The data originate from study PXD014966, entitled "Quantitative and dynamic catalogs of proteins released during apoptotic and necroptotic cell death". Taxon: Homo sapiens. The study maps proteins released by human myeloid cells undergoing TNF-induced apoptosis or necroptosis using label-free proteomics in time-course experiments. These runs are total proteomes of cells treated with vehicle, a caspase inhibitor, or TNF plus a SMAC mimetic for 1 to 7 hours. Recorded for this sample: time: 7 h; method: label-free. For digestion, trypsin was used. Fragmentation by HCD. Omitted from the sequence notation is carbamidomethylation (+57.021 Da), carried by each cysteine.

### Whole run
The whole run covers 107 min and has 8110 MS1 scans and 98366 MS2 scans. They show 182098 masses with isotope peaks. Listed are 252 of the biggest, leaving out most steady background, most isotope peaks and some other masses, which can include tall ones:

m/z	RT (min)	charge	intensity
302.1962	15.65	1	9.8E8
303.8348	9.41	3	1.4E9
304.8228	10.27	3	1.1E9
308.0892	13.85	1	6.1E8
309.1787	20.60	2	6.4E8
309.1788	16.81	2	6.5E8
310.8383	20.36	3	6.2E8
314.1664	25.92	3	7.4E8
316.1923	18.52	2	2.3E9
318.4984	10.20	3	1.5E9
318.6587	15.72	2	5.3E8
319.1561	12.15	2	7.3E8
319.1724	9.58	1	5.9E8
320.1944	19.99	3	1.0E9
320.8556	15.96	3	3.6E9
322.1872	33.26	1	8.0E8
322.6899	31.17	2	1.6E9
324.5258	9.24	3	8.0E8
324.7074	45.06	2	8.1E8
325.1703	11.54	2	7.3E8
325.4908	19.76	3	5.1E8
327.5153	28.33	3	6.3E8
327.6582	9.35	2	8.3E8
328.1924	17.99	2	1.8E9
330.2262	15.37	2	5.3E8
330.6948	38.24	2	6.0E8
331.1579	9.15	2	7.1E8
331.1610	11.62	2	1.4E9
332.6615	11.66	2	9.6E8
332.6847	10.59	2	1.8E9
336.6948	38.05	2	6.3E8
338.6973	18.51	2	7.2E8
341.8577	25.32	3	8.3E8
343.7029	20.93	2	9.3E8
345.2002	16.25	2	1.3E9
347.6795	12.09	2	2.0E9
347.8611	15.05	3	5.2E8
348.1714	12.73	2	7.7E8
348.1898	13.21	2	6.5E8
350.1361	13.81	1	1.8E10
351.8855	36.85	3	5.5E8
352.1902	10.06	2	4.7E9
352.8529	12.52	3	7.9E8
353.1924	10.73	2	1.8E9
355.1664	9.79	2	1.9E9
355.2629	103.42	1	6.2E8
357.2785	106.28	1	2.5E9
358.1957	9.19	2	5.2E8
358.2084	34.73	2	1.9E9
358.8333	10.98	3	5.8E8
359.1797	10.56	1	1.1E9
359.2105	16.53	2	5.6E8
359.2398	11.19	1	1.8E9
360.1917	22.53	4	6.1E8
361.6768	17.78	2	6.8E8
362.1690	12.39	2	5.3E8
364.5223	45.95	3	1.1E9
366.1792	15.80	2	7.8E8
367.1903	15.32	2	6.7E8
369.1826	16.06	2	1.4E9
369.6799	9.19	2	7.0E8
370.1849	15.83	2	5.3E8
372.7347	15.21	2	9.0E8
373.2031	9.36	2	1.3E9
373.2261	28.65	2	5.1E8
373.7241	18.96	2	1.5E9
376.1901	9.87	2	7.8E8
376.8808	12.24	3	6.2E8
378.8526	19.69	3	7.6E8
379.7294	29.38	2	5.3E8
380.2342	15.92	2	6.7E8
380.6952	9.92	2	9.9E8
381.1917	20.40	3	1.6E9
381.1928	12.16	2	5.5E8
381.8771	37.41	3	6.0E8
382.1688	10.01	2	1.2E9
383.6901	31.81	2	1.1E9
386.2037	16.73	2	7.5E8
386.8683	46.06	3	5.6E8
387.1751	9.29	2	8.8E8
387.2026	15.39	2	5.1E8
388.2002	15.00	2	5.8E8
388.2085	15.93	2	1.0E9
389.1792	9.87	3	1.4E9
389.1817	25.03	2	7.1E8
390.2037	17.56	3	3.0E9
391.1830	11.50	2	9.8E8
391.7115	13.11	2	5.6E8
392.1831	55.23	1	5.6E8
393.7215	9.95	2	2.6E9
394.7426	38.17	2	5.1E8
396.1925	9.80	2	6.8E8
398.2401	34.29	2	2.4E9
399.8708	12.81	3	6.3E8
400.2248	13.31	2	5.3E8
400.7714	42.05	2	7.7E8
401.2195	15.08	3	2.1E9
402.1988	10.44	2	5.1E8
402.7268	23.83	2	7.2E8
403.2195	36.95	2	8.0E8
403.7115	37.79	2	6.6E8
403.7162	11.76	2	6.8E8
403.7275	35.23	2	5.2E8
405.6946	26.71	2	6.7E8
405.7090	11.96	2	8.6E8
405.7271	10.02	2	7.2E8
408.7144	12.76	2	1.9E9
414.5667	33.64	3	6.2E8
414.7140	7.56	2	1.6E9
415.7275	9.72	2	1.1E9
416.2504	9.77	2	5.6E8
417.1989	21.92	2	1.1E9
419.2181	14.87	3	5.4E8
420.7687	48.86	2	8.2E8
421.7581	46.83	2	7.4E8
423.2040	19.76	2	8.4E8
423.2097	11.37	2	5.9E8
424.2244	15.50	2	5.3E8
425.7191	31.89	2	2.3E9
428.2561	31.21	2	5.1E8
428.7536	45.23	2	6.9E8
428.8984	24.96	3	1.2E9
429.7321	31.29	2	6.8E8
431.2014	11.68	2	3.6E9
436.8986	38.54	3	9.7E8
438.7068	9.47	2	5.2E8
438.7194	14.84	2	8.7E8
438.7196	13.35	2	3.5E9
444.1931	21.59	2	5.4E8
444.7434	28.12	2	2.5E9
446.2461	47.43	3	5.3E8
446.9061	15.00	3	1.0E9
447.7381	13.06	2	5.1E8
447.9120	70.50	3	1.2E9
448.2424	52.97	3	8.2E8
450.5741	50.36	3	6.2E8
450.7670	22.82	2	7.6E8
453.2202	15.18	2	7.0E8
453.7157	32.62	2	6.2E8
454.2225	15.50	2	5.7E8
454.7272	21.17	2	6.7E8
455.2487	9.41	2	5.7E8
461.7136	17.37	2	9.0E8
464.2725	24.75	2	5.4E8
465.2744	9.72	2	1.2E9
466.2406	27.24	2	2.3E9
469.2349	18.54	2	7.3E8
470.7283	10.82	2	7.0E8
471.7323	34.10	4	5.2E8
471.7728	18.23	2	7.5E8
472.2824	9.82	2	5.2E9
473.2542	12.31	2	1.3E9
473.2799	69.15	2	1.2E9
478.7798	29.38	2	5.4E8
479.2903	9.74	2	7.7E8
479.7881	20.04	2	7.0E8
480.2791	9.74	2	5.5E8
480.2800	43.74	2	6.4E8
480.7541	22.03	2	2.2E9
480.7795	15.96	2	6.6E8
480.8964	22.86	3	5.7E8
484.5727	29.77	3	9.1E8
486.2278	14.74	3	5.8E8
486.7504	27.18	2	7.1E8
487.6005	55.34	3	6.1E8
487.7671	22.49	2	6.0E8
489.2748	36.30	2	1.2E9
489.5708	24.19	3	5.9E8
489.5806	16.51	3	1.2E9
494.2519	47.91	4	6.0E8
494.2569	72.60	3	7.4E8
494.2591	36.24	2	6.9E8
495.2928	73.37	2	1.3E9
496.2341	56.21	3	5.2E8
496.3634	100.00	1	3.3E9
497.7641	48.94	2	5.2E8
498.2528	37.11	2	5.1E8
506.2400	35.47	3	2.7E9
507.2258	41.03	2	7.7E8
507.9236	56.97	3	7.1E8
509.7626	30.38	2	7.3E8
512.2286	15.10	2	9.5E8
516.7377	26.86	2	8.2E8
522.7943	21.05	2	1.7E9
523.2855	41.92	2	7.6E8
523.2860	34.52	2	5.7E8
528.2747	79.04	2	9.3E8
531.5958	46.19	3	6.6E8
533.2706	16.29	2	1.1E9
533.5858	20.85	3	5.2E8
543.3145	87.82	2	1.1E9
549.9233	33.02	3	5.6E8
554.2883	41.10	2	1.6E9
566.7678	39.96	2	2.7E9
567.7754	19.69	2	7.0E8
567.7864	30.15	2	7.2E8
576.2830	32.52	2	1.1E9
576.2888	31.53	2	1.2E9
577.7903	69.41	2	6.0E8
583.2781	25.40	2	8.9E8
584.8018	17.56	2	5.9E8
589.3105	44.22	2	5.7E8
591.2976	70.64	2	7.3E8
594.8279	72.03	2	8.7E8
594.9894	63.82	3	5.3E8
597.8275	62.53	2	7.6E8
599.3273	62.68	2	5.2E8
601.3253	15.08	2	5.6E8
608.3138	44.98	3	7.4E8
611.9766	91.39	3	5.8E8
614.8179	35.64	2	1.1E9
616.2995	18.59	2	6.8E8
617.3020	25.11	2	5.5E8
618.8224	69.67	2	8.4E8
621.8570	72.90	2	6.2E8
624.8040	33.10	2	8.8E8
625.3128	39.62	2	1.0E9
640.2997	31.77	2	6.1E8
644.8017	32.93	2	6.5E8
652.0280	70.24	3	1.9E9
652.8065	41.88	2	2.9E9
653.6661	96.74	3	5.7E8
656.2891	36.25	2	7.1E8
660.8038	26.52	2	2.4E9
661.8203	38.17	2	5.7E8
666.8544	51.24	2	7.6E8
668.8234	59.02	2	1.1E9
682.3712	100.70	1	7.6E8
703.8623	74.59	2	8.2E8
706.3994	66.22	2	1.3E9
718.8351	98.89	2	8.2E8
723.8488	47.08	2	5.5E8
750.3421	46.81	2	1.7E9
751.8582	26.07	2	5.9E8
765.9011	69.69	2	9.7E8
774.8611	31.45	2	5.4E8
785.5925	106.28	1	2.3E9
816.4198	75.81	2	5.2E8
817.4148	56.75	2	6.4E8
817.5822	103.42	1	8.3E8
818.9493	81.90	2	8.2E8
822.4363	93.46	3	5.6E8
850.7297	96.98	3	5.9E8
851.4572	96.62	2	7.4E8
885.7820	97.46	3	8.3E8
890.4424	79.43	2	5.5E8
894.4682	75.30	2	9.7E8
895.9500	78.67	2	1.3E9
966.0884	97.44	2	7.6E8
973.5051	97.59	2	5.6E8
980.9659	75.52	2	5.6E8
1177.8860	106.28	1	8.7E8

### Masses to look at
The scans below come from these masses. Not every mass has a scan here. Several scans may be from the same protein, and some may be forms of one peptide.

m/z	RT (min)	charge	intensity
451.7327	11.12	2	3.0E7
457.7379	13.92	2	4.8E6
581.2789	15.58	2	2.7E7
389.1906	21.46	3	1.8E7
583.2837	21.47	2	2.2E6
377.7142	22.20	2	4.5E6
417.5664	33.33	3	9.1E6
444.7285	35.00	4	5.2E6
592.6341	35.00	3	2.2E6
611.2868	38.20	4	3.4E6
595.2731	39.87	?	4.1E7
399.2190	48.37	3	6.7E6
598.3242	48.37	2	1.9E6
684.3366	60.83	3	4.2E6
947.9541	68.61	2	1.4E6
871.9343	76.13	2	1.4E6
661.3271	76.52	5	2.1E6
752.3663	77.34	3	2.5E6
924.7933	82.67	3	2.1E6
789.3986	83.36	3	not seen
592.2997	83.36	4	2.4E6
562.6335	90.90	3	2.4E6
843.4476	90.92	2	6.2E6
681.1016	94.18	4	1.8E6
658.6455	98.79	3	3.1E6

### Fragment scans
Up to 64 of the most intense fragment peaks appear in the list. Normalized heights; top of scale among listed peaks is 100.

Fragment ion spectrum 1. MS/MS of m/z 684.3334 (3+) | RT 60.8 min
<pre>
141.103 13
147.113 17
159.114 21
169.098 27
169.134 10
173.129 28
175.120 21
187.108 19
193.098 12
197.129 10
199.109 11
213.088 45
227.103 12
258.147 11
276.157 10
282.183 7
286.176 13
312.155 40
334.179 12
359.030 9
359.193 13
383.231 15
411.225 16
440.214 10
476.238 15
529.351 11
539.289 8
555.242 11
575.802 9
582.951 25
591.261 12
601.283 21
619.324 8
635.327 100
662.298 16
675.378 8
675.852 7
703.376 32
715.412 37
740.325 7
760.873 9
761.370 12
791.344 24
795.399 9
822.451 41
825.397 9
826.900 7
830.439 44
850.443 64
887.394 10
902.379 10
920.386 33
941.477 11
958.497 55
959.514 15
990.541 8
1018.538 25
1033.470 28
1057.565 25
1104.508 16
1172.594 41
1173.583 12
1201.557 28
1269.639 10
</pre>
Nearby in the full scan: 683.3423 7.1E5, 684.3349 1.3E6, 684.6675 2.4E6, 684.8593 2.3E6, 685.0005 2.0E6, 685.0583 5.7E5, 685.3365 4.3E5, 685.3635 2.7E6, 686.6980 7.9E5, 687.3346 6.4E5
Call: RVSATTSFPALEEADAEEK
Confidence in the match: near certain
Could also be: nothing close
Protein: Ras-related protein Rab-44 (RAB44, Q7Z6P3)
Annotation: 147.113 (y1), 276.157 (y2), 476.238 (y4), 591.261 (y5), 662.298 (y6), 791.344 (y7), 920.386 (y8), 1033.470 (y9), 1104.508 (y10), 1201.557 (y11), 601.283 (y11^2), 258.147 (b5^2), 703.376 (b7), 850.443 (b8), 1018.538 (b10), 902.379 (y8-H2O), 675.378 (a7), 822.451 (a8), 990.541 (a10), 282.183 (internal PAL), 359.193 (internal VSAT)
Likely co-fragmented peptide: VPDVQDGELQLR, 2+, precursor 684.86. Ions: 175.120 (y1), 197.129 (b2), 312.155 (b3), 411.225 (b4), 715.412 (y6), 830.439 (y7), 958.497 (y8), 1057.565 (y9), 1172.594 (y10), 1269.639 (y11)

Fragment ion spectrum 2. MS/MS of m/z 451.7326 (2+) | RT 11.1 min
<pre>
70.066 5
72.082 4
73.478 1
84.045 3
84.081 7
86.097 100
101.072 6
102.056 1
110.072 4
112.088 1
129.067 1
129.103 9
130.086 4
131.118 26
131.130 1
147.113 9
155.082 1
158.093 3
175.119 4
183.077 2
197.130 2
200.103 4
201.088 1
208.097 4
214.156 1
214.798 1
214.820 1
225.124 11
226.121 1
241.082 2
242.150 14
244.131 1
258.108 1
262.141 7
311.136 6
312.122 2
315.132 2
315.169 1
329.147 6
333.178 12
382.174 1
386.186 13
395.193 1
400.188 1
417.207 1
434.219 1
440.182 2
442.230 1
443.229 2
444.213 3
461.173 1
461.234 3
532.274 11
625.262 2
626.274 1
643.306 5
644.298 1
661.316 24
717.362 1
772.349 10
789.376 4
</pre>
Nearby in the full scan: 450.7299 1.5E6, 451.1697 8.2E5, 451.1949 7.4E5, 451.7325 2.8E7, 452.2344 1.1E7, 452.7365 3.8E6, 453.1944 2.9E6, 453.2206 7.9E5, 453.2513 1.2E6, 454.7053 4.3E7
Call: LQEAQADK
Confidence in the match: near certain
Could also be: nothing close
Protein: Ras-related protein Rab-44 (RAB44, Q7Z6P3)
Annotation: 147.113 (y1), 262.141 (y2), 333.178 (y3), 461.234 (y4), 532.274 (y5), 661.316 (y6), 789.376 (y7), 395.193 (y7^2), 242.150 (b2), 442.230 (b4), 129.103 (y1-H2O), 130.086 (y1-NH3), 244.131 (y2-H2O), 315.169 (y3-H2O), 443.229 (y4-H2O), 444.213 (y4-NH3), 643.306 (y6-H2O), 772.349 (y7-NH3), 386.186 (y7-H2O^2), 225.124 (b2-NH3), 214.156 (a2), 183.077 (internal EA-H2O), 200.103 (internal AQ), 201.088 (internal EA), 258.108 (internal QE), 311.136 (internal QEA-H2O), 315.132 (internal QAD), 329.147 (internal QEA), 84.045 (E-H2O immonium), 84.081 (K-NH3 immonium), 86.097 (L/I immonium), 101.072 (Q immonium), 102.056 (E immonium)

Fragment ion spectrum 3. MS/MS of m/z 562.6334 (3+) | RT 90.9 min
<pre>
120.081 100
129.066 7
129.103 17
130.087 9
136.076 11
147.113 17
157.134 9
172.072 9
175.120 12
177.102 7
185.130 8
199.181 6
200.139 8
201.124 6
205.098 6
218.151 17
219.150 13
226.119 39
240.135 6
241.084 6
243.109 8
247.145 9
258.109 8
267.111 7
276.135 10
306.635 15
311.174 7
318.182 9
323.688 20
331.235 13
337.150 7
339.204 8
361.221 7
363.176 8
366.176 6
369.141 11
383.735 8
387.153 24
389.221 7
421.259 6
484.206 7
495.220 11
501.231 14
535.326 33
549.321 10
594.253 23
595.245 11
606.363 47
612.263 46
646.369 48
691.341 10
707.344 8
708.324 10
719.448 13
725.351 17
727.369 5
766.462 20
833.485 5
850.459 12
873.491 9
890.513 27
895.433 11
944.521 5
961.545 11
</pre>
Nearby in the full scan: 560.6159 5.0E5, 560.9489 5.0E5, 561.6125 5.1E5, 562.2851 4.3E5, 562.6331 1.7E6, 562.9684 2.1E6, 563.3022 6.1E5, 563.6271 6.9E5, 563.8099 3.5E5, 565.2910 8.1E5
Call: QEEPQLAGNLAGFLAK
Confidence in the match: near certain
Could also be: nothing close
Protein: Ras-related protein Rab-44 (RAB44, Q7Z6P3)
Annotation: 147.113 (y1), 218.151 (y2), 331.235 (y3), 535.326 (y5), 606.363 (y6), 719.448 (y7), 833.485 (y8), 890.513 (y9), 961.545 (y10), 258.109 (b2), 387.153 (b3), 484.206 (b4), 612.263 (b5), 725.351 (b6), 129.103 (y1-H2O), 130.087 (y1-NH3), 200.139 (y2-H2O), 201.124 (y2-NH3), 873.491 (y9-NH3), 944.521 (y10-NH3), 241.084 (b2-NH3), 369.141 (b3-H2O), 594.253 (b5-H2O), 707.344 (b6-H2O), 708.324 (b6-NH3), 129.066 (internal AG), 157.134 (internal LA-CO), 172.072 (internal GN), 177.102 (internal GF-CO), 185.130 (internal LA), 205.098 (internal GF), 226.119 (internal PQ), 243.109 (internal AGN), 276.135 (internal AGF), 318.182 (internal GFL), 339.204 (internal PQL), 389.221 (internal LAGF), 120.081 (F immonium)

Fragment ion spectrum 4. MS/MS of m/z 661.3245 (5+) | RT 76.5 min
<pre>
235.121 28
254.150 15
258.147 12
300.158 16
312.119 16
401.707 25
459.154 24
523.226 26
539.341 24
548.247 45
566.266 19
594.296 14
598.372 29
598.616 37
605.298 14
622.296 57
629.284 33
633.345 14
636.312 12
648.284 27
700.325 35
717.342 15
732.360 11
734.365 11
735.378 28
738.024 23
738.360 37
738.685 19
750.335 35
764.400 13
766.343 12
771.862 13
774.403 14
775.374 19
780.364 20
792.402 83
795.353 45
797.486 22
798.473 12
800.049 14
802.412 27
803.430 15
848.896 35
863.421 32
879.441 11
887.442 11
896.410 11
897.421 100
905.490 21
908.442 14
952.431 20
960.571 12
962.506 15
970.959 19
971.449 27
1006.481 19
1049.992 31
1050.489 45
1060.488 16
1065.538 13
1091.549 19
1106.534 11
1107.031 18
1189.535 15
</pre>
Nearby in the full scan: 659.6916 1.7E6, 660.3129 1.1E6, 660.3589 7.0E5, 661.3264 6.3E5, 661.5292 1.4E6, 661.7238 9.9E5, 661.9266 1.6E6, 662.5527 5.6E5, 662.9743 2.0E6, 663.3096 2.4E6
Call: EAHGQVLGLGELSAFPHQELEEEPRSEEGK
Confidence in the match: near certain
Could also be: nothing close
Protein: Ras-related protein Rab-44 (RAB44, Q7Z6P3)
Annotation: 802.412 (y7), 401.707 (y7^2), 1060.488 (y9), 1189.535 (y10), 780.364 (y13^2), 848.896 (y14^2), 566.266 (y14^3), 897.421 (y15^2), 598.616 (y15^3), 970.959 (y16^2), 1006.481 (y17^2), 1049.992 (y18^2), 700.325 (y18^3), 1106.534 (y19^2), 738.024 (y19^3), 800.049 (y21^3), 523.226 (b5), 622.296 (b6), 735.378 (b7), 792.402 (b8), 905.490 (b9), 962.506 (b10), 1091.549 (b11), 775.374 (b8-NH3), 594.296 (a6), 235.121 (internal PH), 300.158 (internal LGE), 738.360 (y19^3 isotope), 1050.489 (y18^2 isotope), 1107.031 (y19^2 isotope)

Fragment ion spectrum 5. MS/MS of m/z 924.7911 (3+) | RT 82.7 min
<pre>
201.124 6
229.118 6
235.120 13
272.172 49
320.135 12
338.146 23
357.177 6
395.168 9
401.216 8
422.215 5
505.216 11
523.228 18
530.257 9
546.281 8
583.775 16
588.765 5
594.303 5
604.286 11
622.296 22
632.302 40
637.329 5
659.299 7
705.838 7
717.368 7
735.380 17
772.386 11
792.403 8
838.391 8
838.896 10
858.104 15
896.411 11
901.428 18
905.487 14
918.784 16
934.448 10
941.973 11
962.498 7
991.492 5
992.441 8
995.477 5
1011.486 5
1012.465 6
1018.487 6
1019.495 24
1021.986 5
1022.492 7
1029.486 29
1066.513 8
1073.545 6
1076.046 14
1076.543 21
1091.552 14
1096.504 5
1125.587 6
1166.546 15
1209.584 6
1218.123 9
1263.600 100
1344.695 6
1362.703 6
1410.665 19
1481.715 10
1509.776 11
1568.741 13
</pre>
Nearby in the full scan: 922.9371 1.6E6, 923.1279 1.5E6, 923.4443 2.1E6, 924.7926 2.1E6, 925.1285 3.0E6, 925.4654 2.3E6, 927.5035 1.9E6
Against scan 4, the neutral mass is about 530.23 Da lighter. Shared peaks include scan 4's b5, b6, b7, b8, b9, b10 and b11. Shifted by that mass, divided by the ion's charge: that scan's y7 to 272.172 (y2 here), y9 to 530.257 (y4 here), y10 to 659.299 (y5 here), y14^2 to 583.775 (y9^2 here), y15^2 to 632.302 (y10^2 here).
Call: EAHGQVLGLGELSAFPHQELEEEPR
Confidence in the match: near certain
Could also be: nothing close
Protein: Ras-related protein Rab-44 (RAB44, Q7Z6P3)
Annotation: 272.172 (y2), 401.216 (y3), 530.257 (y4), 659.299 (y5), 772.386 (y6), 901.428 (y7), 1029.486 (y8), 1166.546 (y9), 583.775 (y9^2), 1263.600 (y10), 632.302 (y10^2), 1410.665 (y11), 705.838 (y11^2), 1481.715 (y12), 1568.741 (y13), 934.448 (y16^2), 1019.495 (y18^2), 1076.046 (y19^2), 1125.587 (y20^2), 1218.123 (y22^2), 858.104 (y23^3), 338.146 (b3), 395.168 (b4), 523.228 (b5), 622.296 (b6), 735.380 (b7), 792.403 (b8), 905.487 (b9), 962.498 (b10), 1091.552 (b11), 546.281 (b11^2), 1362.703 (b14), 1509.776 (b15), 1011.486 (y8-H2O), 1012.465 (y8-NH3), 320.135 (b3-H2O), 505.216 (b5-H2O), 604.286 (b6-H2O), 717.368 (b7-H2O), 1073.545 (b11-H2O), 594.303 (b12-NH3^2), 637.329 (b13-H2O^2), 1344.695 (b14-H2O), 918.784 (precursor-H2O^3), 201.124 (internal LS), 235.120 (internal PH), 357.177 (internal GLGE), 422.215 (internal HGQV), 1076.543 (y19^2 isotope)

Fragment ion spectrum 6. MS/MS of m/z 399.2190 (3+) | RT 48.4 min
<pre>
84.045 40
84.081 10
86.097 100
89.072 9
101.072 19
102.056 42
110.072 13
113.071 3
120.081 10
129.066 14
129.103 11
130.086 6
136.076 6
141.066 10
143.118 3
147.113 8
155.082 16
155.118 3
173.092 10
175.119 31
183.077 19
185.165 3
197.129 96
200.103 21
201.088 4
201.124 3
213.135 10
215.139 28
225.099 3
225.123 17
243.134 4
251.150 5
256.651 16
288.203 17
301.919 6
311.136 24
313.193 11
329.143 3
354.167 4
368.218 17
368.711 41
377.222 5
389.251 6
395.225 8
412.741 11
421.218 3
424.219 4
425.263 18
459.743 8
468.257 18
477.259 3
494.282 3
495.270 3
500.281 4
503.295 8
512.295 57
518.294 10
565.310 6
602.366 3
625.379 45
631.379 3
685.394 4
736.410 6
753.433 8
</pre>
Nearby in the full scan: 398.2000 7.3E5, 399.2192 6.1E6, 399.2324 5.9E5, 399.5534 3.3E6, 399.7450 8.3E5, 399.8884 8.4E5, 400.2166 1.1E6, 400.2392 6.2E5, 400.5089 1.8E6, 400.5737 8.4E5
Call: ELEAQLSHLR
Confidence in the match: near certain
Could also be: nothing close
Protein: Ras-related protein Rab-44 (RAB44, Q7Z6P3)
Annotation: 175.119 (y1), 288.203 (y2), 425.263 (y3), 213.135 (y3^2), 512.295 (y4), 256.651 (y4^2), 625.379 (y5), 313.193 (y5^2), 753.433 (y6), 377.222 (y6^2), 412.741 (y7^2), 477.259 (y8^2), 243.134 (b2), 494.282 (y4-H2O), 495.270 (y4-NH3), 736.410 (y6-NH3), 368.218 (y6-H2O^2), 368.711 (y6-NH3^2), 468.257 (y8-H2O^2), 225.123 (b2-H2O), 354.167 (b3-H2O), 102.056 (a1), 215.139 (a2), 173.092 (internal EA-CO), 183.077 (internal EA-H2O), 200.103 (internal AQ), 201.088 (internal EA), 201.124 (internal LS), 225.099 (internal SH), 251.150 (internal HL), 311.136 (internal EAQ-H2O), 329.143 (internal EAQ), 84.045 (E-H2O immonium), 86.097 (L/I immonium), 101.072 (Q immonium), 110.072 (H immonium)

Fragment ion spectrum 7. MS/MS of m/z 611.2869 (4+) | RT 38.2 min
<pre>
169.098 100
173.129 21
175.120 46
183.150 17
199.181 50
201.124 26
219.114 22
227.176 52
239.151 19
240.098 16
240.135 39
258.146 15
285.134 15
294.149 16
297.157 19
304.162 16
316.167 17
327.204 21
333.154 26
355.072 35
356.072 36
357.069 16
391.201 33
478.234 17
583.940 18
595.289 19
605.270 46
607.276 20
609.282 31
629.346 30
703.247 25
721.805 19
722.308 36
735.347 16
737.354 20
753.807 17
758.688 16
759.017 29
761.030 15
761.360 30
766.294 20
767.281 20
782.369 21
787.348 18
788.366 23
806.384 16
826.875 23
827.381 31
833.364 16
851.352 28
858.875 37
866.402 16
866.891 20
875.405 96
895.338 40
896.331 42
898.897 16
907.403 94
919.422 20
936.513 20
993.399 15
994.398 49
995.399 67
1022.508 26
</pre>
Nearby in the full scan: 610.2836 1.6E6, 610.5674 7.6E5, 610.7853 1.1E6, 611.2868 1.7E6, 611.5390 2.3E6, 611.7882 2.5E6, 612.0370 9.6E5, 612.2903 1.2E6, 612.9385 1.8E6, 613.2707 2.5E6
Call: PAFGQKPPLSTENSHEDESPM[+15.9949]K
Confidence in the match: near certain
Could also be: nothing close
Protein: FYN-binding protein 1 (FYB1, O15117)
Annotation: 294.149 (y2), 391.201 (y3), 478.234 (y4), 607.276 (y5), 722.308 (y6), 851.352 (y7), 753.807 (y13^2), 858.875 (y15^2), 907.403 (y16^2), 605.270 (y16^3), 758.688 (y20^3), 782.369 (y21^3), 169.098 (b2), 316.167 (b3), 629.346 (b6), 327.204 (y3-CH4SO), 787.348 (y7-CH4SO), 721.805 (y13-CH4SO^2), 826.875 (y15-CH4SO^2), 875.405 (y16-CH4SO^2), 898.897 (y16-NH3^2), 595.289 (precursor-CH4SO^4), 759.017 (y20^3 isotope), 827.381 (y15-CH4SO^2 isotope)

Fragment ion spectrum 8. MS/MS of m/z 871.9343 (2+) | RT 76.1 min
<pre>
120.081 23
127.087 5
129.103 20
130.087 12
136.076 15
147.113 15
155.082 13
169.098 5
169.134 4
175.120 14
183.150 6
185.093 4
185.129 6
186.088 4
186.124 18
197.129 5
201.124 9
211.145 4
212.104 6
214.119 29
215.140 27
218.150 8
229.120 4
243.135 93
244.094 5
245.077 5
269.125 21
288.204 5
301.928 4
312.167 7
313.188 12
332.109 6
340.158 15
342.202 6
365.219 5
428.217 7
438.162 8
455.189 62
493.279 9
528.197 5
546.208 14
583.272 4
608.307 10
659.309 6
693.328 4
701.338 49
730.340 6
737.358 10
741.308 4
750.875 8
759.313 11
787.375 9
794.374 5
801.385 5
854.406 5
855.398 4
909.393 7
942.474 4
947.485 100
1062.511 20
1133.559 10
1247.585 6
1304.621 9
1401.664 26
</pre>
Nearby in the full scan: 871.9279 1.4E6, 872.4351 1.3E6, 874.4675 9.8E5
Call: IEVPGNADPLEDQFAK
Confidence in the match: near certain
Could also be: nothing close
Protein: Ribosome biogenesis regulatory protein homolog (RRS1, Q15050)
Annotation: 147.113 (y1), 218.150 (y2), 365.219 (y3), 493.279 (y4), 608.307 (y5), 737.358 (y6), 947.485 (y8), 1062.511 (y9), 1133.559 (y10), 1247.585 (y11), 1304.621 (y12), 1401.664 (y13), 701.338 (y13^2), 750.875 (y14^2), 243.135 (b2), 342.202 (b3), 129.103 (y1-H2O), 130.087 (y1-NH3), 201.124 (y2-NH3), 215.140 (a2), 127.087 (internal PG-CO), 155.082 (internal PG), 169.134 (internal VP-CO), 183.150 (internal PL-CO), 186.088 (internal NA), 197.129 (internal VP), 211.145 (internal PL), 229.120 (internal EV), 244.094 (internal DQ), 245.077 (internal ED), 269.125 (internal PGN), 455.189 (internal PGNAD), 583.272 (internal PLEDQ), 730.340 (internal PLEDQF), 120.081 (F immonium)

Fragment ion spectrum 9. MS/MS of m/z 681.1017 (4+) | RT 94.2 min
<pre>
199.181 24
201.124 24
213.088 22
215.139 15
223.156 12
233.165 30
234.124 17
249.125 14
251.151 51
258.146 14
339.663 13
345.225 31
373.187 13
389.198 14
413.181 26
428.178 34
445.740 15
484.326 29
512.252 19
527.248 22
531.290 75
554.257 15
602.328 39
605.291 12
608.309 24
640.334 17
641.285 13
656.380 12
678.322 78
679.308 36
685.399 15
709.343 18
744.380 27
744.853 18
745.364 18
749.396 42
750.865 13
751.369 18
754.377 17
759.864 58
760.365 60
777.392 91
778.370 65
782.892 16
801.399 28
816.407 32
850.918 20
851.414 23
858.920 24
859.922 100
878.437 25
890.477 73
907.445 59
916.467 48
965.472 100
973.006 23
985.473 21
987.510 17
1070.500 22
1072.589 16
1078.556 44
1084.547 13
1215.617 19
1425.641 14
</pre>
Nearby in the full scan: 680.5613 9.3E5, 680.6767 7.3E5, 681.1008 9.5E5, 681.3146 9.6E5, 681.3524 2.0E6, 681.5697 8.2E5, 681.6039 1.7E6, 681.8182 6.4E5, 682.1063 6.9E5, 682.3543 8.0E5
Call: LHPSNEVLLSLTSDHLSEFAGEGLR
Confidence in the match: near certain
Could also be: nothing close
Protein: Probable phospholipid-transporting ATPase IM (ATP8B4, Q8TF62)
Annotation: 345.225 (y3), 531.290 (y5), 602.328 (y6), 749.396 (y7), 878.437 (y8), 965.472 (y9), 1078.556 (y10), 1215.617 (y11), 608.309 (y11^2), 709.343 (y13^2), 759.864 (y14^2), 816.407 (y15^2), 859.922 (y16^2), 916.467 (y17^2), 973.006 (y18^2), 251.151 (b2), 678.322 (b6), 339.663 (b6^2), 777.392 (b7), 389.198 (b7^2), 890.477 (b8), 445.740 (b8^2), 750.865 (y14-H2O^2), 850.918 (y16-H2O^2), 851.414 (y16-NH3^2), 760.365 (b7-NH3), 1072.589 (b10-H2O), 223.156 (a2), 201.124 (internal LS), 215.139 (internal LT), 428.178 (internal PSNE), 527.248 (internal PSNEV), 640.334 (internal PSNEVL), 751.369 (y14-H2O^2 isotope)

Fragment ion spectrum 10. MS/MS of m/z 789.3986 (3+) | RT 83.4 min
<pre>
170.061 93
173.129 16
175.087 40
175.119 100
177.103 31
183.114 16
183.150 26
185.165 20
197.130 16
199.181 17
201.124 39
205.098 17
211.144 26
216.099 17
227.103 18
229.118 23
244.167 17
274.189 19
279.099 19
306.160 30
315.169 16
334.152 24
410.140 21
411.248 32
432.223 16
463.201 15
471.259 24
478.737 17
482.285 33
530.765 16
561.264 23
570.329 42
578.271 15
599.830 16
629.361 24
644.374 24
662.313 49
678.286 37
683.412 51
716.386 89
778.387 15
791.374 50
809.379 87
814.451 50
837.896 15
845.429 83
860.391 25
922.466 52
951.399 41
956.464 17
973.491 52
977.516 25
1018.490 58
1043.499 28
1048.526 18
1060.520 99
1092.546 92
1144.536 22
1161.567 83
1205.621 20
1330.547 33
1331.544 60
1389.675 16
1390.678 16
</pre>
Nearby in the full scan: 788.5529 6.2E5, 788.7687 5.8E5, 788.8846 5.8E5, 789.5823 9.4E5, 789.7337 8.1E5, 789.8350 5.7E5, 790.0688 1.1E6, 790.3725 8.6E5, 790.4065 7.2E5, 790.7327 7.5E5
Call: KADGVVLMYDITSQESFAHVR
Confidence in the match: near certain
Could also be: nothing close
Protein: Ras-related protein Rab-44 (RAB44, Q7Z6P3)
Annotation: 175.119 (y1), 274.189 (y2), 411.248 (y3), 482.285 (y4), 629.361 (y5), 716.386 (y6), 845.429 (y7), 973.491 (y8), 1060.520 (y9), 530.765 (y9^2), 1161.567 (y10), 1389.675 (y12), 315.169 (b3), 471.259 (b5), 570.329 (b6), 683.412 (b7), 814.451 (b8), 977.516 (b9), 1092.546 (b10), 1205.621 (b11), 956.464 (y8-NH3), 478.737 (y8-NH3^2), 1043.499 (y9-NH3), 1144.536 (y10-NH3), 183.114 (b2-NH3), 201.124 (internal DI-CO), 216.099 (internal SQ), 229.118 (internal DI), 279.099 (internal YD), 410.140 (internal MYD), 1390.678 (y12 isotope)
Likely co-fragmented peptide: RYDQDLCYTDILFTEQER, 3+, precursor 789.03. Ions: 432.223 (y3), 561.264 (y4), 662.313 (y5), 678.286 (b5), 791.374 (b6), 809.379 (y6), 922.466 (y7), 951.399 (b7), 1330.547 (b10)

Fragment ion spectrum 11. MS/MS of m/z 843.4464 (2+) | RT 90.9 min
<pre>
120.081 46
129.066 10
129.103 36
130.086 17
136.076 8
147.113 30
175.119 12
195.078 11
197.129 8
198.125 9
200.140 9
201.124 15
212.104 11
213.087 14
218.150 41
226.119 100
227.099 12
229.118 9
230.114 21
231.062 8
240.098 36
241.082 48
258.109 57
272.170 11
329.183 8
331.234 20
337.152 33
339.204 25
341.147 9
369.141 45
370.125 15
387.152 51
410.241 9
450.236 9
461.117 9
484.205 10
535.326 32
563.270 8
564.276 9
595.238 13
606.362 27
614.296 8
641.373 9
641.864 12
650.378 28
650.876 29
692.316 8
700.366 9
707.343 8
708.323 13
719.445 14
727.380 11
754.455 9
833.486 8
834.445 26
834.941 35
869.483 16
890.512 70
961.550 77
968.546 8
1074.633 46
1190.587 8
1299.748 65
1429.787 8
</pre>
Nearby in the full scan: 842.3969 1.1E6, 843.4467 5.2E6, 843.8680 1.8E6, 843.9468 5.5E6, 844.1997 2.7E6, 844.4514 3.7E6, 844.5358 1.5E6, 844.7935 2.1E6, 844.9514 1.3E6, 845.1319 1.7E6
The same neutral mass as scan 3, in a different charge state and at about the same time. The peaks in common include that scan's y2, y3, y5, y6, y7, y8, y9 and y10.
Call: QEEPQLAGNLAGFLAK
Confidence in the match: near certain
Could also be: nothing close
Protein: Ras-related protein Rab-44 (RAB44, Q7Z6P3)
Annotation: 147.113 (y1), 218.150 (y2), 331.234 (y3), 535.326 (y5), 606.362 (y6), 719.445 (y7), 833.486 (y8), 890.512 (y9), 961.550 (y10), 1074.633 (y11), 1299.748 (y13), 650.378 (y13^2), 258.109 (b2), 387.152 (b3), 484.205 (b4), 129.103 (y1-H2O), 130.086 (y1-NH3), 200.140 (y2-H2O), 201.124 (y2-NH3), 641.864 (y13-NH3^2), 240.098 (b2-H2O), 241.082 (b2-NH3), 369.141 (b3-H2O), 370.125 (b3-NH3), 595.238 (b5-NH3), 707.343 (b6-H2O), 708.323 (b6-NH3), 1190.587 (b12-H2O), 230.114 (a2), 834.445 (precursor-H2O^2), 834.941 (precursor-NH3^2), 129.066 (internal AG), 198.125 (internal PQ-CO), 226.119 (internal PQ), 339.204 (internal PQL), 410.241 (internal PQLA), 120.081 (F immonium), 650.876 (y13^2 isotope)

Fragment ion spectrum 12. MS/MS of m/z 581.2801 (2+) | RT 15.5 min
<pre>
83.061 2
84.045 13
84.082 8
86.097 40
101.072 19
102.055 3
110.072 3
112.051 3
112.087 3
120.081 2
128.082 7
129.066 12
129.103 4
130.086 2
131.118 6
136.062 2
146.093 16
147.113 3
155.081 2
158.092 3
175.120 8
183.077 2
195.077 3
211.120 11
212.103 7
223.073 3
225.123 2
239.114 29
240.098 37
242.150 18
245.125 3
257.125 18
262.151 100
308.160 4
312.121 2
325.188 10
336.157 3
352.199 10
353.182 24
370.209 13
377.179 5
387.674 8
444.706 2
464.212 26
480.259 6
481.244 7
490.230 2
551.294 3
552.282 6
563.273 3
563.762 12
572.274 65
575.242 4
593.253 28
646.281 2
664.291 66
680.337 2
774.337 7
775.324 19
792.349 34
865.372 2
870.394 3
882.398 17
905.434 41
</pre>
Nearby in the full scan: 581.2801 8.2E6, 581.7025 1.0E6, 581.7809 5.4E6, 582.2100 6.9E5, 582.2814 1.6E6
Call: QQLQAESDSR
Confidence in the match: near certain
Could also be: nothing close
Protein: Ras-related protein Rab-44 (RAB44, Q7Z6P3)
Annotation: 175.120 (y1), 262.151 (y2), 377.179 (y3), 464.212 (y4), 593.253 (y5), 664.291 (y6), 792.349 (y7), 905.434 (y8), 257.125 (b2), 370.209 (b3), 158.092 (y1-NH3), 245.125 (y2-NH3), 575.242 (y5-H2O), 646.281 (y6-H2O), 774.337 (y7-H2O), 775.324 (y7-NH3), 387.674 (y7-H2O^2), 444.706 (y8-NH3^2), 239.114 (b2-H2O), 240.098 (b2-NH3), 352.199 (b3-H2O), 353.182 (b3-NH3), 480.259 (b4-H2O), 481.244 (b4-NH3), 551.294 (b5-H2O), 552.282 (b5-NH3), 680.337 (b6-H2O), 882.398 (b8-H2O), 101.072 (a1), 572.274 (precursor-H2O^2), 242.150 (internal QL), 84.045 (E-H2O immonium), 86.097 (L/I immonium), 102.055 (E immonium), 112.087 (R-NH3 immonium)

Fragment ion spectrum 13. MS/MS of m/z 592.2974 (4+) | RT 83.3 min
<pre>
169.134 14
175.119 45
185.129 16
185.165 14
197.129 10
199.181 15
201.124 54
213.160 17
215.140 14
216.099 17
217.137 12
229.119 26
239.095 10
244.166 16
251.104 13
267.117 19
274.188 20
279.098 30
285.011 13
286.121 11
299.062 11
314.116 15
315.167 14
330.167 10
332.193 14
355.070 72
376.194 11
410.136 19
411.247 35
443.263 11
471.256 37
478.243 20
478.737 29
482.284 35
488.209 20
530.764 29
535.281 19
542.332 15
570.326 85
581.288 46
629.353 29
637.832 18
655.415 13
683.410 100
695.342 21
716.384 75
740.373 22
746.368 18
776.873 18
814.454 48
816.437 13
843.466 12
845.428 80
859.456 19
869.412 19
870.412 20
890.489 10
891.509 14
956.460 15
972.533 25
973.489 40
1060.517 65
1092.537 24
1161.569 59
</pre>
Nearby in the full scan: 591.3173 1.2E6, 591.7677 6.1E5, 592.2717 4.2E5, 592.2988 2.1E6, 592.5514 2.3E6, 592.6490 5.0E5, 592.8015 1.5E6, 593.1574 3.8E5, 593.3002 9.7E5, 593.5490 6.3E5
Same neutral mass as scan 10, in a different charge state and at about the same time. The peaks in common include scan 10's y4, y5, y6, y7, y8, y9, y9^2 and y10.
Call: KADGVVLMYDITSQESFAHVR
Confidence in the match: very likely
Could also be: nothing close
Protein: Ras-related protein Rab-44 (RAB44, Q7Z6P3)
Annotation: 175.119 (y1), 274.188 (y2), 411.247 (y3), 482.284 (y4), 629.353 (y5), 716.384 (y6), 845.428 (y7), 973.489 (y8), 1060.517 (y9), 530.764 (y9^2), 1161.569 (y10), 581.288 (y10^2), 637.832 (y11^2), 695.342 (y12^2), 776.873 (y13^2), 315.167 (b3), 471.256 (b5), 570.326 (b6), 683.410 (b7), 814.454 (b8), 1092.537 (b10), 956.460 (y8-NH3), 478.243 (y8-H2O^2), 478.737 (y8-NH3^2), 443.263 (a5), 542.332 (a6), 655.415 (a7), 185.165 (internal VL-CO), 197.129 (internal IT-H2O), 201.124 (internal DI-CO), 213.160 (internal VL), 215.140 (internal IT), 216.099 (internal SQ), 229.119 (internal DI), 251.104 (internal YD-CO), 279.098 (internal YD), 330.167 (internal DIT), 410.136 (internal MYD)

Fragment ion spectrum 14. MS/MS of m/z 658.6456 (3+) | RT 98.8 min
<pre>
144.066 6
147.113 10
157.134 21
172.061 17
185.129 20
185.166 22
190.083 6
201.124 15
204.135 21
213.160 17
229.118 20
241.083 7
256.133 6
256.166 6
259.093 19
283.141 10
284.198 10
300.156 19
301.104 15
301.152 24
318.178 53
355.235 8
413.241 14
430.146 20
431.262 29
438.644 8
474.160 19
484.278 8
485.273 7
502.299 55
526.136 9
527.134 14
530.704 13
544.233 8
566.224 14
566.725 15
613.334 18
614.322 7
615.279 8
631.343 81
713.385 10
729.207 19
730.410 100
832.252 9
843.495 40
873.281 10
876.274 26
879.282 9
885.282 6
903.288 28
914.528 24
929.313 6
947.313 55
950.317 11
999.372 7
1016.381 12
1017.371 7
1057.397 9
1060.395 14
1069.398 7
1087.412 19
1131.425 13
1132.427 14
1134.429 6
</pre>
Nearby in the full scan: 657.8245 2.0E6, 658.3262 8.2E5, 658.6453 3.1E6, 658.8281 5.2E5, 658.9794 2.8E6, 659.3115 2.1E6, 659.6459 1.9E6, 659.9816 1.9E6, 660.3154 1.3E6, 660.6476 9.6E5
Call: GPGTSFEFALAIVEALNGK + an iron(III) ion in place of three protons (+52.911 Da) (site open)
Confidence in the match: very likely
Could also be: nothing close
Protein: Parkinson disease protein 7 (PARK7, Q99497)
Annotation: 147.113 (y1), 204.135 (y2), 318.178 (y3), 431.262 (y4), 502.299 (y5), 631.343 (y6), 730.410 (y7), 843.495 (y8), 914.528 (y9), 729.207 (b7), 876.274 (b8), 947.313 (b9), 1060.395 (b10), 1131.425 (b11), 301.152 (y3-NH3), 485.273 (y5-NH3), 613.334 (y6-H2O), 614.322 (y6-NH3), 713.385 (y7-NH3), 157.134 (internal AL-CO), 185.129 (internal AL), 185.166 (internal IV-CO), 201.124 (internal VE-CO), 213.160 (internal IV), 229.118 (internal VE), 256.166 (internal ALA), 284.198 (internal AIV), 300.156 (internal VEA), 413.241 (internal AIVE), 1132.427 (b11 isotope)

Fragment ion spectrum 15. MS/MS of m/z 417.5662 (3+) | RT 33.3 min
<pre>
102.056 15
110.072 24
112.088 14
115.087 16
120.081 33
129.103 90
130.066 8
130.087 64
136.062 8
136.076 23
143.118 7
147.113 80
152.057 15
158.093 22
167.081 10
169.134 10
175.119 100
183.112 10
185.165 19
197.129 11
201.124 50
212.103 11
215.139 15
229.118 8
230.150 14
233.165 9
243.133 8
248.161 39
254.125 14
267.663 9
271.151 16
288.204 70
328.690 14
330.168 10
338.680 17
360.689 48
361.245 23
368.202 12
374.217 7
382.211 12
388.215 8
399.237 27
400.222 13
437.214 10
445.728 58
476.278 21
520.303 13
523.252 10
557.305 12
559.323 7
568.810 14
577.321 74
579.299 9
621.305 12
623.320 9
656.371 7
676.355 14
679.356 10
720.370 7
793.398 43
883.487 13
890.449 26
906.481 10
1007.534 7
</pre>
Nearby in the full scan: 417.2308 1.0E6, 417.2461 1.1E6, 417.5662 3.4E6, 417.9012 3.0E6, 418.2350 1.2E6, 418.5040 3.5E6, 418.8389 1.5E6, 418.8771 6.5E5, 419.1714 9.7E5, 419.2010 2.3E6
Call: PNRPPNVDLTK
Confidence in the match: near certain
Could also be: nothing close
Protein: FYN-binding protein 1 (FYB1, O15117)
Annotation: 147.113 (y1), 248.161 (y2), 361.245 (y3), 883.487 (y8), 520.303 (y9^2), 577.321 (y10^2), 212.103 (b2), 368.202 (b3), 676.355 (b6), 338.680 (b6^2), 388.215 (b7^2), 890.449 (b8), 445.728 (b8^2), 129.103 (y1-H2O), 130.087 (y1-NH3), 230.150 (y2-H2O), 568.810 (y10-NH3^2), 330.168 (b6-NH3^2), 437.214 (b8-NH3^2), 523.252 (internal PPNVD), 112.088 (R-NH3 immonium)

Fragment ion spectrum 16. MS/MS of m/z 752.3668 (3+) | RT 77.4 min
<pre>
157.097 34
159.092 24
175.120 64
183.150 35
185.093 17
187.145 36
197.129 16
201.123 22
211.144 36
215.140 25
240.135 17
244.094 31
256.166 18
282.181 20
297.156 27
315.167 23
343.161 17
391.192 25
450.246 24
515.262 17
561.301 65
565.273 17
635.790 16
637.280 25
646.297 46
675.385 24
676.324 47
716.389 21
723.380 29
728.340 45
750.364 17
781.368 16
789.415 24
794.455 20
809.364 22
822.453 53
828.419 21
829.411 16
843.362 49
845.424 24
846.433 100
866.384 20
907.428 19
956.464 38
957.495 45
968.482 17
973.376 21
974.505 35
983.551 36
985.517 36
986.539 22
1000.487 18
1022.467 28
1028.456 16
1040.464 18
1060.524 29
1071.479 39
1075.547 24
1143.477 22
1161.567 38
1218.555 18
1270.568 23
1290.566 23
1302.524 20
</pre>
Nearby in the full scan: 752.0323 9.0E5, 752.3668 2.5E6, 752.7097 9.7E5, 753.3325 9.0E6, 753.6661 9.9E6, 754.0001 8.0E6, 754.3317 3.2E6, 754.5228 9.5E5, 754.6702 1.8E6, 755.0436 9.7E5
Call: ADGVVLM[+15.9949]YDITSQESFAHVR as its M+1 isotope
Confidence in the match: very likely
Could also be: nothing close
Protein: Ras-related protein Rab-44 (RAB44, Q7Z6P3)
Annotation: 175.120 (y1), 716.389 (y6), 845.424 (y7), 1060.524 (y9), 1161.567 (y10), 956.464 (y16^2), 244.094 (b3), 343.161 (b4), 315.167 (a4), 846.433 (y7 isotope)

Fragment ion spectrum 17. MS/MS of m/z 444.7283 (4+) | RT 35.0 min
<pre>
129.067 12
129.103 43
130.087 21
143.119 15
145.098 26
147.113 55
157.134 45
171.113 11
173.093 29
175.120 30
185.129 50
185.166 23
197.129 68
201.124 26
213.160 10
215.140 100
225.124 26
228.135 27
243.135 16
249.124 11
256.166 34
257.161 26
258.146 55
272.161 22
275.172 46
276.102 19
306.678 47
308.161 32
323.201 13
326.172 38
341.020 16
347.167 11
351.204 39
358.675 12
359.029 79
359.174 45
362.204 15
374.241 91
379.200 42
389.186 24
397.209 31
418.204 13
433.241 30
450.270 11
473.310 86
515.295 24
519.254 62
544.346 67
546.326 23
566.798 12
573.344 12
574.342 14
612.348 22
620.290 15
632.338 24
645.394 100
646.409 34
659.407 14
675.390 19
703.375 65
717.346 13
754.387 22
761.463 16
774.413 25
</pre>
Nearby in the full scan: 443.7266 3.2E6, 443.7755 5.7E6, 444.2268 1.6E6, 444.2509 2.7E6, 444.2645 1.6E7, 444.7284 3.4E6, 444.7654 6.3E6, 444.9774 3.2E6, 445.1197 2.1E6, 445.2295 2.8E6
Call: M[+15.9949]QLPSAAGLHPTGHQSK
Confidence in the match: very likely
Could also be: nothing close
Protein: Ribosome biogenesis regulatory protein homolog (RRS1, Q15050)
Annotation: 147.113 (y1), 362.204 (y3), 754.387 (y7), 566.798 (y11^2), 276.102 (b2), 389.186 (b3), 129.103 (y1-H2O), 130.087 (y1-NH3), 173.093 (y3-NH3^2)

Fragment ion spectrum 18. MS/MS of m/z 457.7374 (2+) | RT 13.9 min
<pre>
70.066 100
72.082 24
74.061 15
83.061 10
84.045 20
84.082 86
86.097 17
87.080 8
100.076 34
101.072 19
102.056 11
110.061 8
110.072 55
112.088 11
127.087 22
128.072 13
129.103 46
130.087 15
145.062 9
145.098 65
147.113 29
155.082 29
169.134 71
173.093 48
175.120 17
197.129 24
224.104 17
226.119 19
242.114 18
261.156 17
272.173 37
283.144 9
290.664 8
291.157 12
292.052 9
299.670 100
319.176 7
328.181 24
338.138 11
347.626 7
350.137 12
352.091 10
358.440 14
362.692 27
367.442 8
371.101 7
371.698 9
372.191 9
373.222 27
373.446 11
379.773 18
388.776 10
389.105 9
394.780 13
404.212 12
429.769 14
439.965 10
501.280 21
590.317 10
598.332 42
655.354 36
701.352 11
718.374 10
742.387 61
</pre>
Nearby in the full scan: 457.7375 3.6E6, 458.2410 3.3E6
Call: ATSGPQTPR
Confidence in the match: near certain
Could also be: nothing close
Protein: Ras-related protein Rab-44 (RAB44, Q7Z6P3)
Annotation: 175.120 (y1), 272.173 (y2), 373.222 (y3), 501.280 (y4), 598.332 (y5), 299.670 (y5^2), 655.354 (y6), 328.181 (y6^2), 742.387 (y7), 371.698 (y7^2), 173.093 (b2), 290.664 (y5-H2O^2), 291.157 (y5-NH3^2), 319.176 (y6-H2O^2), 362.692 (y7-H2O^2), 155.082 (b2-H2O), 242.114 (b3-H2O), 145.098 (a2), 145.062 (internal SG), 226.119 (internal PQ), 70.066 (P immonium), 74.061 (T immonium), 84.045 (Q-NH3 immonium), 101.072 (Q immonium), 112.088 (R-NH3 immonium)

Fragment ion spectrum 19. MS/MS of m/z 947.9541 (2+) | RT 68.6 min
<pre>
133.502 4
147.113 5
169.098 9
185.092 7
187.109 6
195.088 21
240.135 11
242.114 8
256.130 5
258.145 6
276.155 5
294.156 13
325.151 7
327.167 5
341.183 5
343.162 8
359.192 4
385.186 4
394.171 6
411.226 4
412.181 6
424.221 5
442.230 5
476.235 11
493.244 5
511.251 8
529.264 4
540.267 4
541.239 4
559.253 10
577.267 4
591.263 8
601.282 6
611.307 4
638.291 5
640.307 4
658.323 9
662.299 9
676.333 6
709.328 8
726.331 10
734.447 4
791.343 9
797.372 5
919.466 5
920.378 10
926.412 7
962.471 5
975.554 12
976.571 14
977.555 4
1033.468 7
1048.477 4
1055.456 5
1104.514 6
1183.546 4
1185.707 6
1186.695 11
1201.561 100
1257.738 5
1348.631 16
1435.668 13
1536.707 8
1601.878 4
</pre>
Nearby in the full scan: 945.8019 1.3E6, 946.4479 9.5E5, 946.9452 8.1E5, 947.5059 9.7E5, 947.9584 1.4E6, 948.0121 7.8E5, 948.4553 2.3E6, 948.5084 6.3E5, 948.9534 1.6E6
Against scan 1, this peptide measures about 156.08 Da lighter. The peaks in common include scan 1's y5, y6, y7, y8, y9, y10, y11 and y11^2.
Call: VSATTSFPALEEADAEEK
Confidence in the match: near certain
Could also be: nothing close
Protein: Ras-related protein Rab-44 (RAB44, Q7Z6P3)
Annotation: 147.113 (y1), 276.155 (y2), 476.235 (y4), 591.263 (y5), 662.299 (y6), 791.343 (y7), 920.378 (y8), 1033.468 (y9), 1104.514 (y10), 1201.561 (y11), 601.282 (y11^2), 1348.631 (y12), 1435.668 (y13), 1536.707 (y14), 187.109 (b2), 258.145 (b3), 359.192 (b4), 1183.546 (y11-H2O), 709.328 (y13-H2O^2), 169.098 (b2-H2O), 240.135 (b3-H2O), 341.183 (b4-H2O), 442.230 (b5-H2O), 529.264 (b6-H2O), 676.333 (b7-H2O), 411.226 (internal PALE), 540.267 (internal PALEE), 611.307 (internal PALEEA)

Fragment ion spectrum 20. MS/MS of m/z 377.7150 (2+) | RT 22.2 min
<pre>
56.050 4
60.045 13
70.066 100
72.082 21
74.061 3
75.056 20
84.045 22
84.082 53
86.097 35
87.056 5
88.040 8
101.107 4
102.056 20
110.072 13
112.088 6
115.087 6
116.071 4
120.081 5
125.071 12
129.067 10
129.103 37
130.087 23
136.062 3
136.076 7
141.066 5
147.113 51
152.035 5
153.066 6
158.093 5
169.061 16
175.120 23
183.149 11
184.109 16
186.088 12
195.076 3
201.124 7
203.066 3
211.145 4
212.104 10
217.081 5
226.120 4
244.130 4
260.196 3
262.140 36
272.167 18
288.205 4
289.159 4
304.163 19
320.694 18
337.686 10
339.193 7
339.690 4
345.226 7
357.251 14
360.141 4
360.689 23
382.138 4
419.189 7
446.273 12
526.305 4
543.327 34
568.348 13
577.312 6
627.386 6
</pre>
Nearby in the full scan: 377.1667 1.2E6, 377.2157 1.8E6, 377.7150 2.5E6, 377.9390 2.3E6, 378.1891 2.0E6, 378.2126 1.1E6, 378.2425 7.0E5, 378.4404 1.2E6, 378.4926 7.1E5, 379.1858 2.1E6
Call: NPPTGLR
Confidence in the match: near certain
Could also be: nothing close
Protein: Ribosome biogenesis regulatory protein homolog (RRS1, Q15050)
Annotation: 175.120 (y1), 288.205 (y2), 345.226 (y3), 446.273 (y4), 543.327 (y5), 272.167 (y5^2), 320.694 (y6^2), 212.104 (b2), 158.093 (y1-NH3), 526.305 (y5-NH3), 195.076 (b2-NH3), 87.056 (a1), 184.109 (a2), 70.066 (P immonium), 74.061 (T immonium), 86.097 (L/I immonium), 112.088 (R-NH3 immonium)

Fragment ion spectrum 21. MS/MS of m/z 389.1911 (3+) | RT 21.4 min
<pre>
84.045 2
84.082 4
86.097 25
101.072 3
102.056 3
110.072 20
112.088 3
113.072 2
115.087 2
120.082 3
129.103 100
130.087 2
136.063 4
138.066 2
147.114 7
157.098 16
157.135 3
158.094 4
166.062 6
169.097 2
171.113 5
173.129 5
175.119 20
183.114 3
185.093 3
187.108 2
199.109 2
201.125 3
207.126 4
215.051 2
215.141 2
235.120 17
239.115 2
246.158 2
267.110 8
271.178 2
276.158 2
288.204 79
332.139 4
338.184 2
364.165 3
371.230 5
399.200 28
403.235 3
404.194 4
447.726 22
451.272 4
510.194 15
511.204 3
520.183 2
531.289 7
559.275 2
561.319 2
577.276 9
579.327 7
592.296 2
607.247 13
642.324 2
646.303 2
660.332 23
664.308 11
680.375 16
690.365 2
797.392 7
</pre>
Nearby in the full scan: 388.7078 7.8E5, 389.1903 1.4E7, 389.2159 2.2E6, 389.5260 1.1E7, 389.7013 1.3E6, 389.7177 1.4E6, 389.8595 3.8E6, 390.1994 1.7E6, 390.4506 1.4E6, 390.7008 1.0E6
Call: GVDPHEQDIR
Confidence in the match: near certain
Could also be: nothing close
Protein: Ras-related protein Rab-44 (RAB44, Q7Z6P3)
Annotation: 175.119 (y1), 288.204 (y2), 403.235 (y3), 531.289 (y4), 660.332 (y5), 797.392 (y6), 399.200 (y6^2), 447.726 (y7^2), 157.098 (b2), 158.094 (y1-NH3), 271.178 (y2-NH3), 642.324 (y5-H2O), 129.103 (a2), 207.126 (internal PH-CO), 235.120 (internal PH), 239.115 (internal HE-CO), 267.110 (internal HE), 364.165 (internal PHE), 510.194 (internal HEQD), 607.247 (internal PHEQD), 84.045 (E-H2O immonium), 86.097 (L/I immonium), 101.072 (Q immonium), 102.056 (E immonium), 110.072 (H immonium), 112.088 (R-NH3 immonium)

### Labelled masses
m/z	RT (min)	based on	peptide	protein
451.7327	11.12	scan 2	LQEAQADK	RAB44
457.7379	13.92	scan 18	ATSGPQTPR	RAB44
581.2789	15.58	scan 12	QQLQAESDSR	RAB44
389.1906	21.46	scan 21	GVDPHEQDIR	RAB44
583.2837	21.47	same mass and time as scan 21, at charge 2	GVDPHEQDIR	RAB44
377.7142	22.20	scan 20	NPPTGLR	RRS1
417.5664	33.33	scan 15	PNRPPNVDLTK	FYB1
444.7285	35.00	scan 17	M[+15.9949]QLPSAAGLHPTGHQSK	RRS1
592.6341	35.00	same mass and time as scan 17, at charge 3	M[+15.9949]QLPSAAGLHPTGHQSK	RRS1
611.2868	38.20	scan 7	PAFGQKPPLSTENSHEDESPM[+15.9949]K	FYB1
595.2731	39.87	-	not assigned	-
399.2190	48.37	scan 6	ELEAQLSHLR	RAB44
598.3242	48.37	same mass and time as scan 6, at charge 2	ELEAQLSHLR	RAB44
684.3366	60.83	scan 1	RVSATTSFPALEEADAEEK	RAB44
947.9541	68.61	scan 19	VSATTSFPALEEADAEEK	RAB44
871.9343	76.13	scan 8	IEVPGNADPLEDQFAK	RRS1
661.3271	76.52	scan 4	EAHGQVLGLGELSAFPHQELEEEPRSEEGK	RAB44
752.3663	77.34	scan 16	ADGVVLM[+15.9949]YDITSQESFAHVR as its M+1 isotope	RAB44
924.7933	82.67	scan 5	EAHGQVLGLGELSAFPHQELEEEPR	RAB44
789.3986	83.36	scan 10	KADGVVLMYDITSQESFAHVR	RAB44
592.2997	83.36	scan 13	KADGVVLMYDITSQESFAHVR	RAB44
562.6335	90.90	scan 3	QEEPQLAGNLAGFLAK	RAB44
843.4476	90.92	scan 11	QEEPQLAGNLAGFLAK	RAB44
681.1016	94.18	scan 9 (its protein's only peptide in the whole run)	LHPSNEVLLSLTSDHLSEFAGEGLR	ATP8B4 (rests on one peptide)
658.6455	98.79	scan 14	GPGTSFEFALAIVEALNGK with an iron(III) ion in place of three protons (+52.911 Da); the site is not settled	PARK7

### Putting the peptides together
- Scans 1, 2, 3, 4, 5, 6, 10, 11, 12, 13, 16, 18, 19 and 21: 12 peptides of Ras-related protein Rab-44 (RAB44, Q7Z6P3). These scans cover residues 129-147, 178-193, 198-205, 239-248, 276-285, 397-405, 447-456, 651-680 and 905-925 of its 1021 residues.
- Scans 7 and 15: 2 peptides of FYN-binding protein 1 (FYB1, O15117). These scans cover residues 196-217 and 360-370 of its 783 residues.
- Scans 8, 17 and 20: 3 peptides of Ribosome biogenesis regulatory protein homolog (RRS1, Q15050). These scans cover residues 45-51, 158-173 and 199-215 of its 365 residues.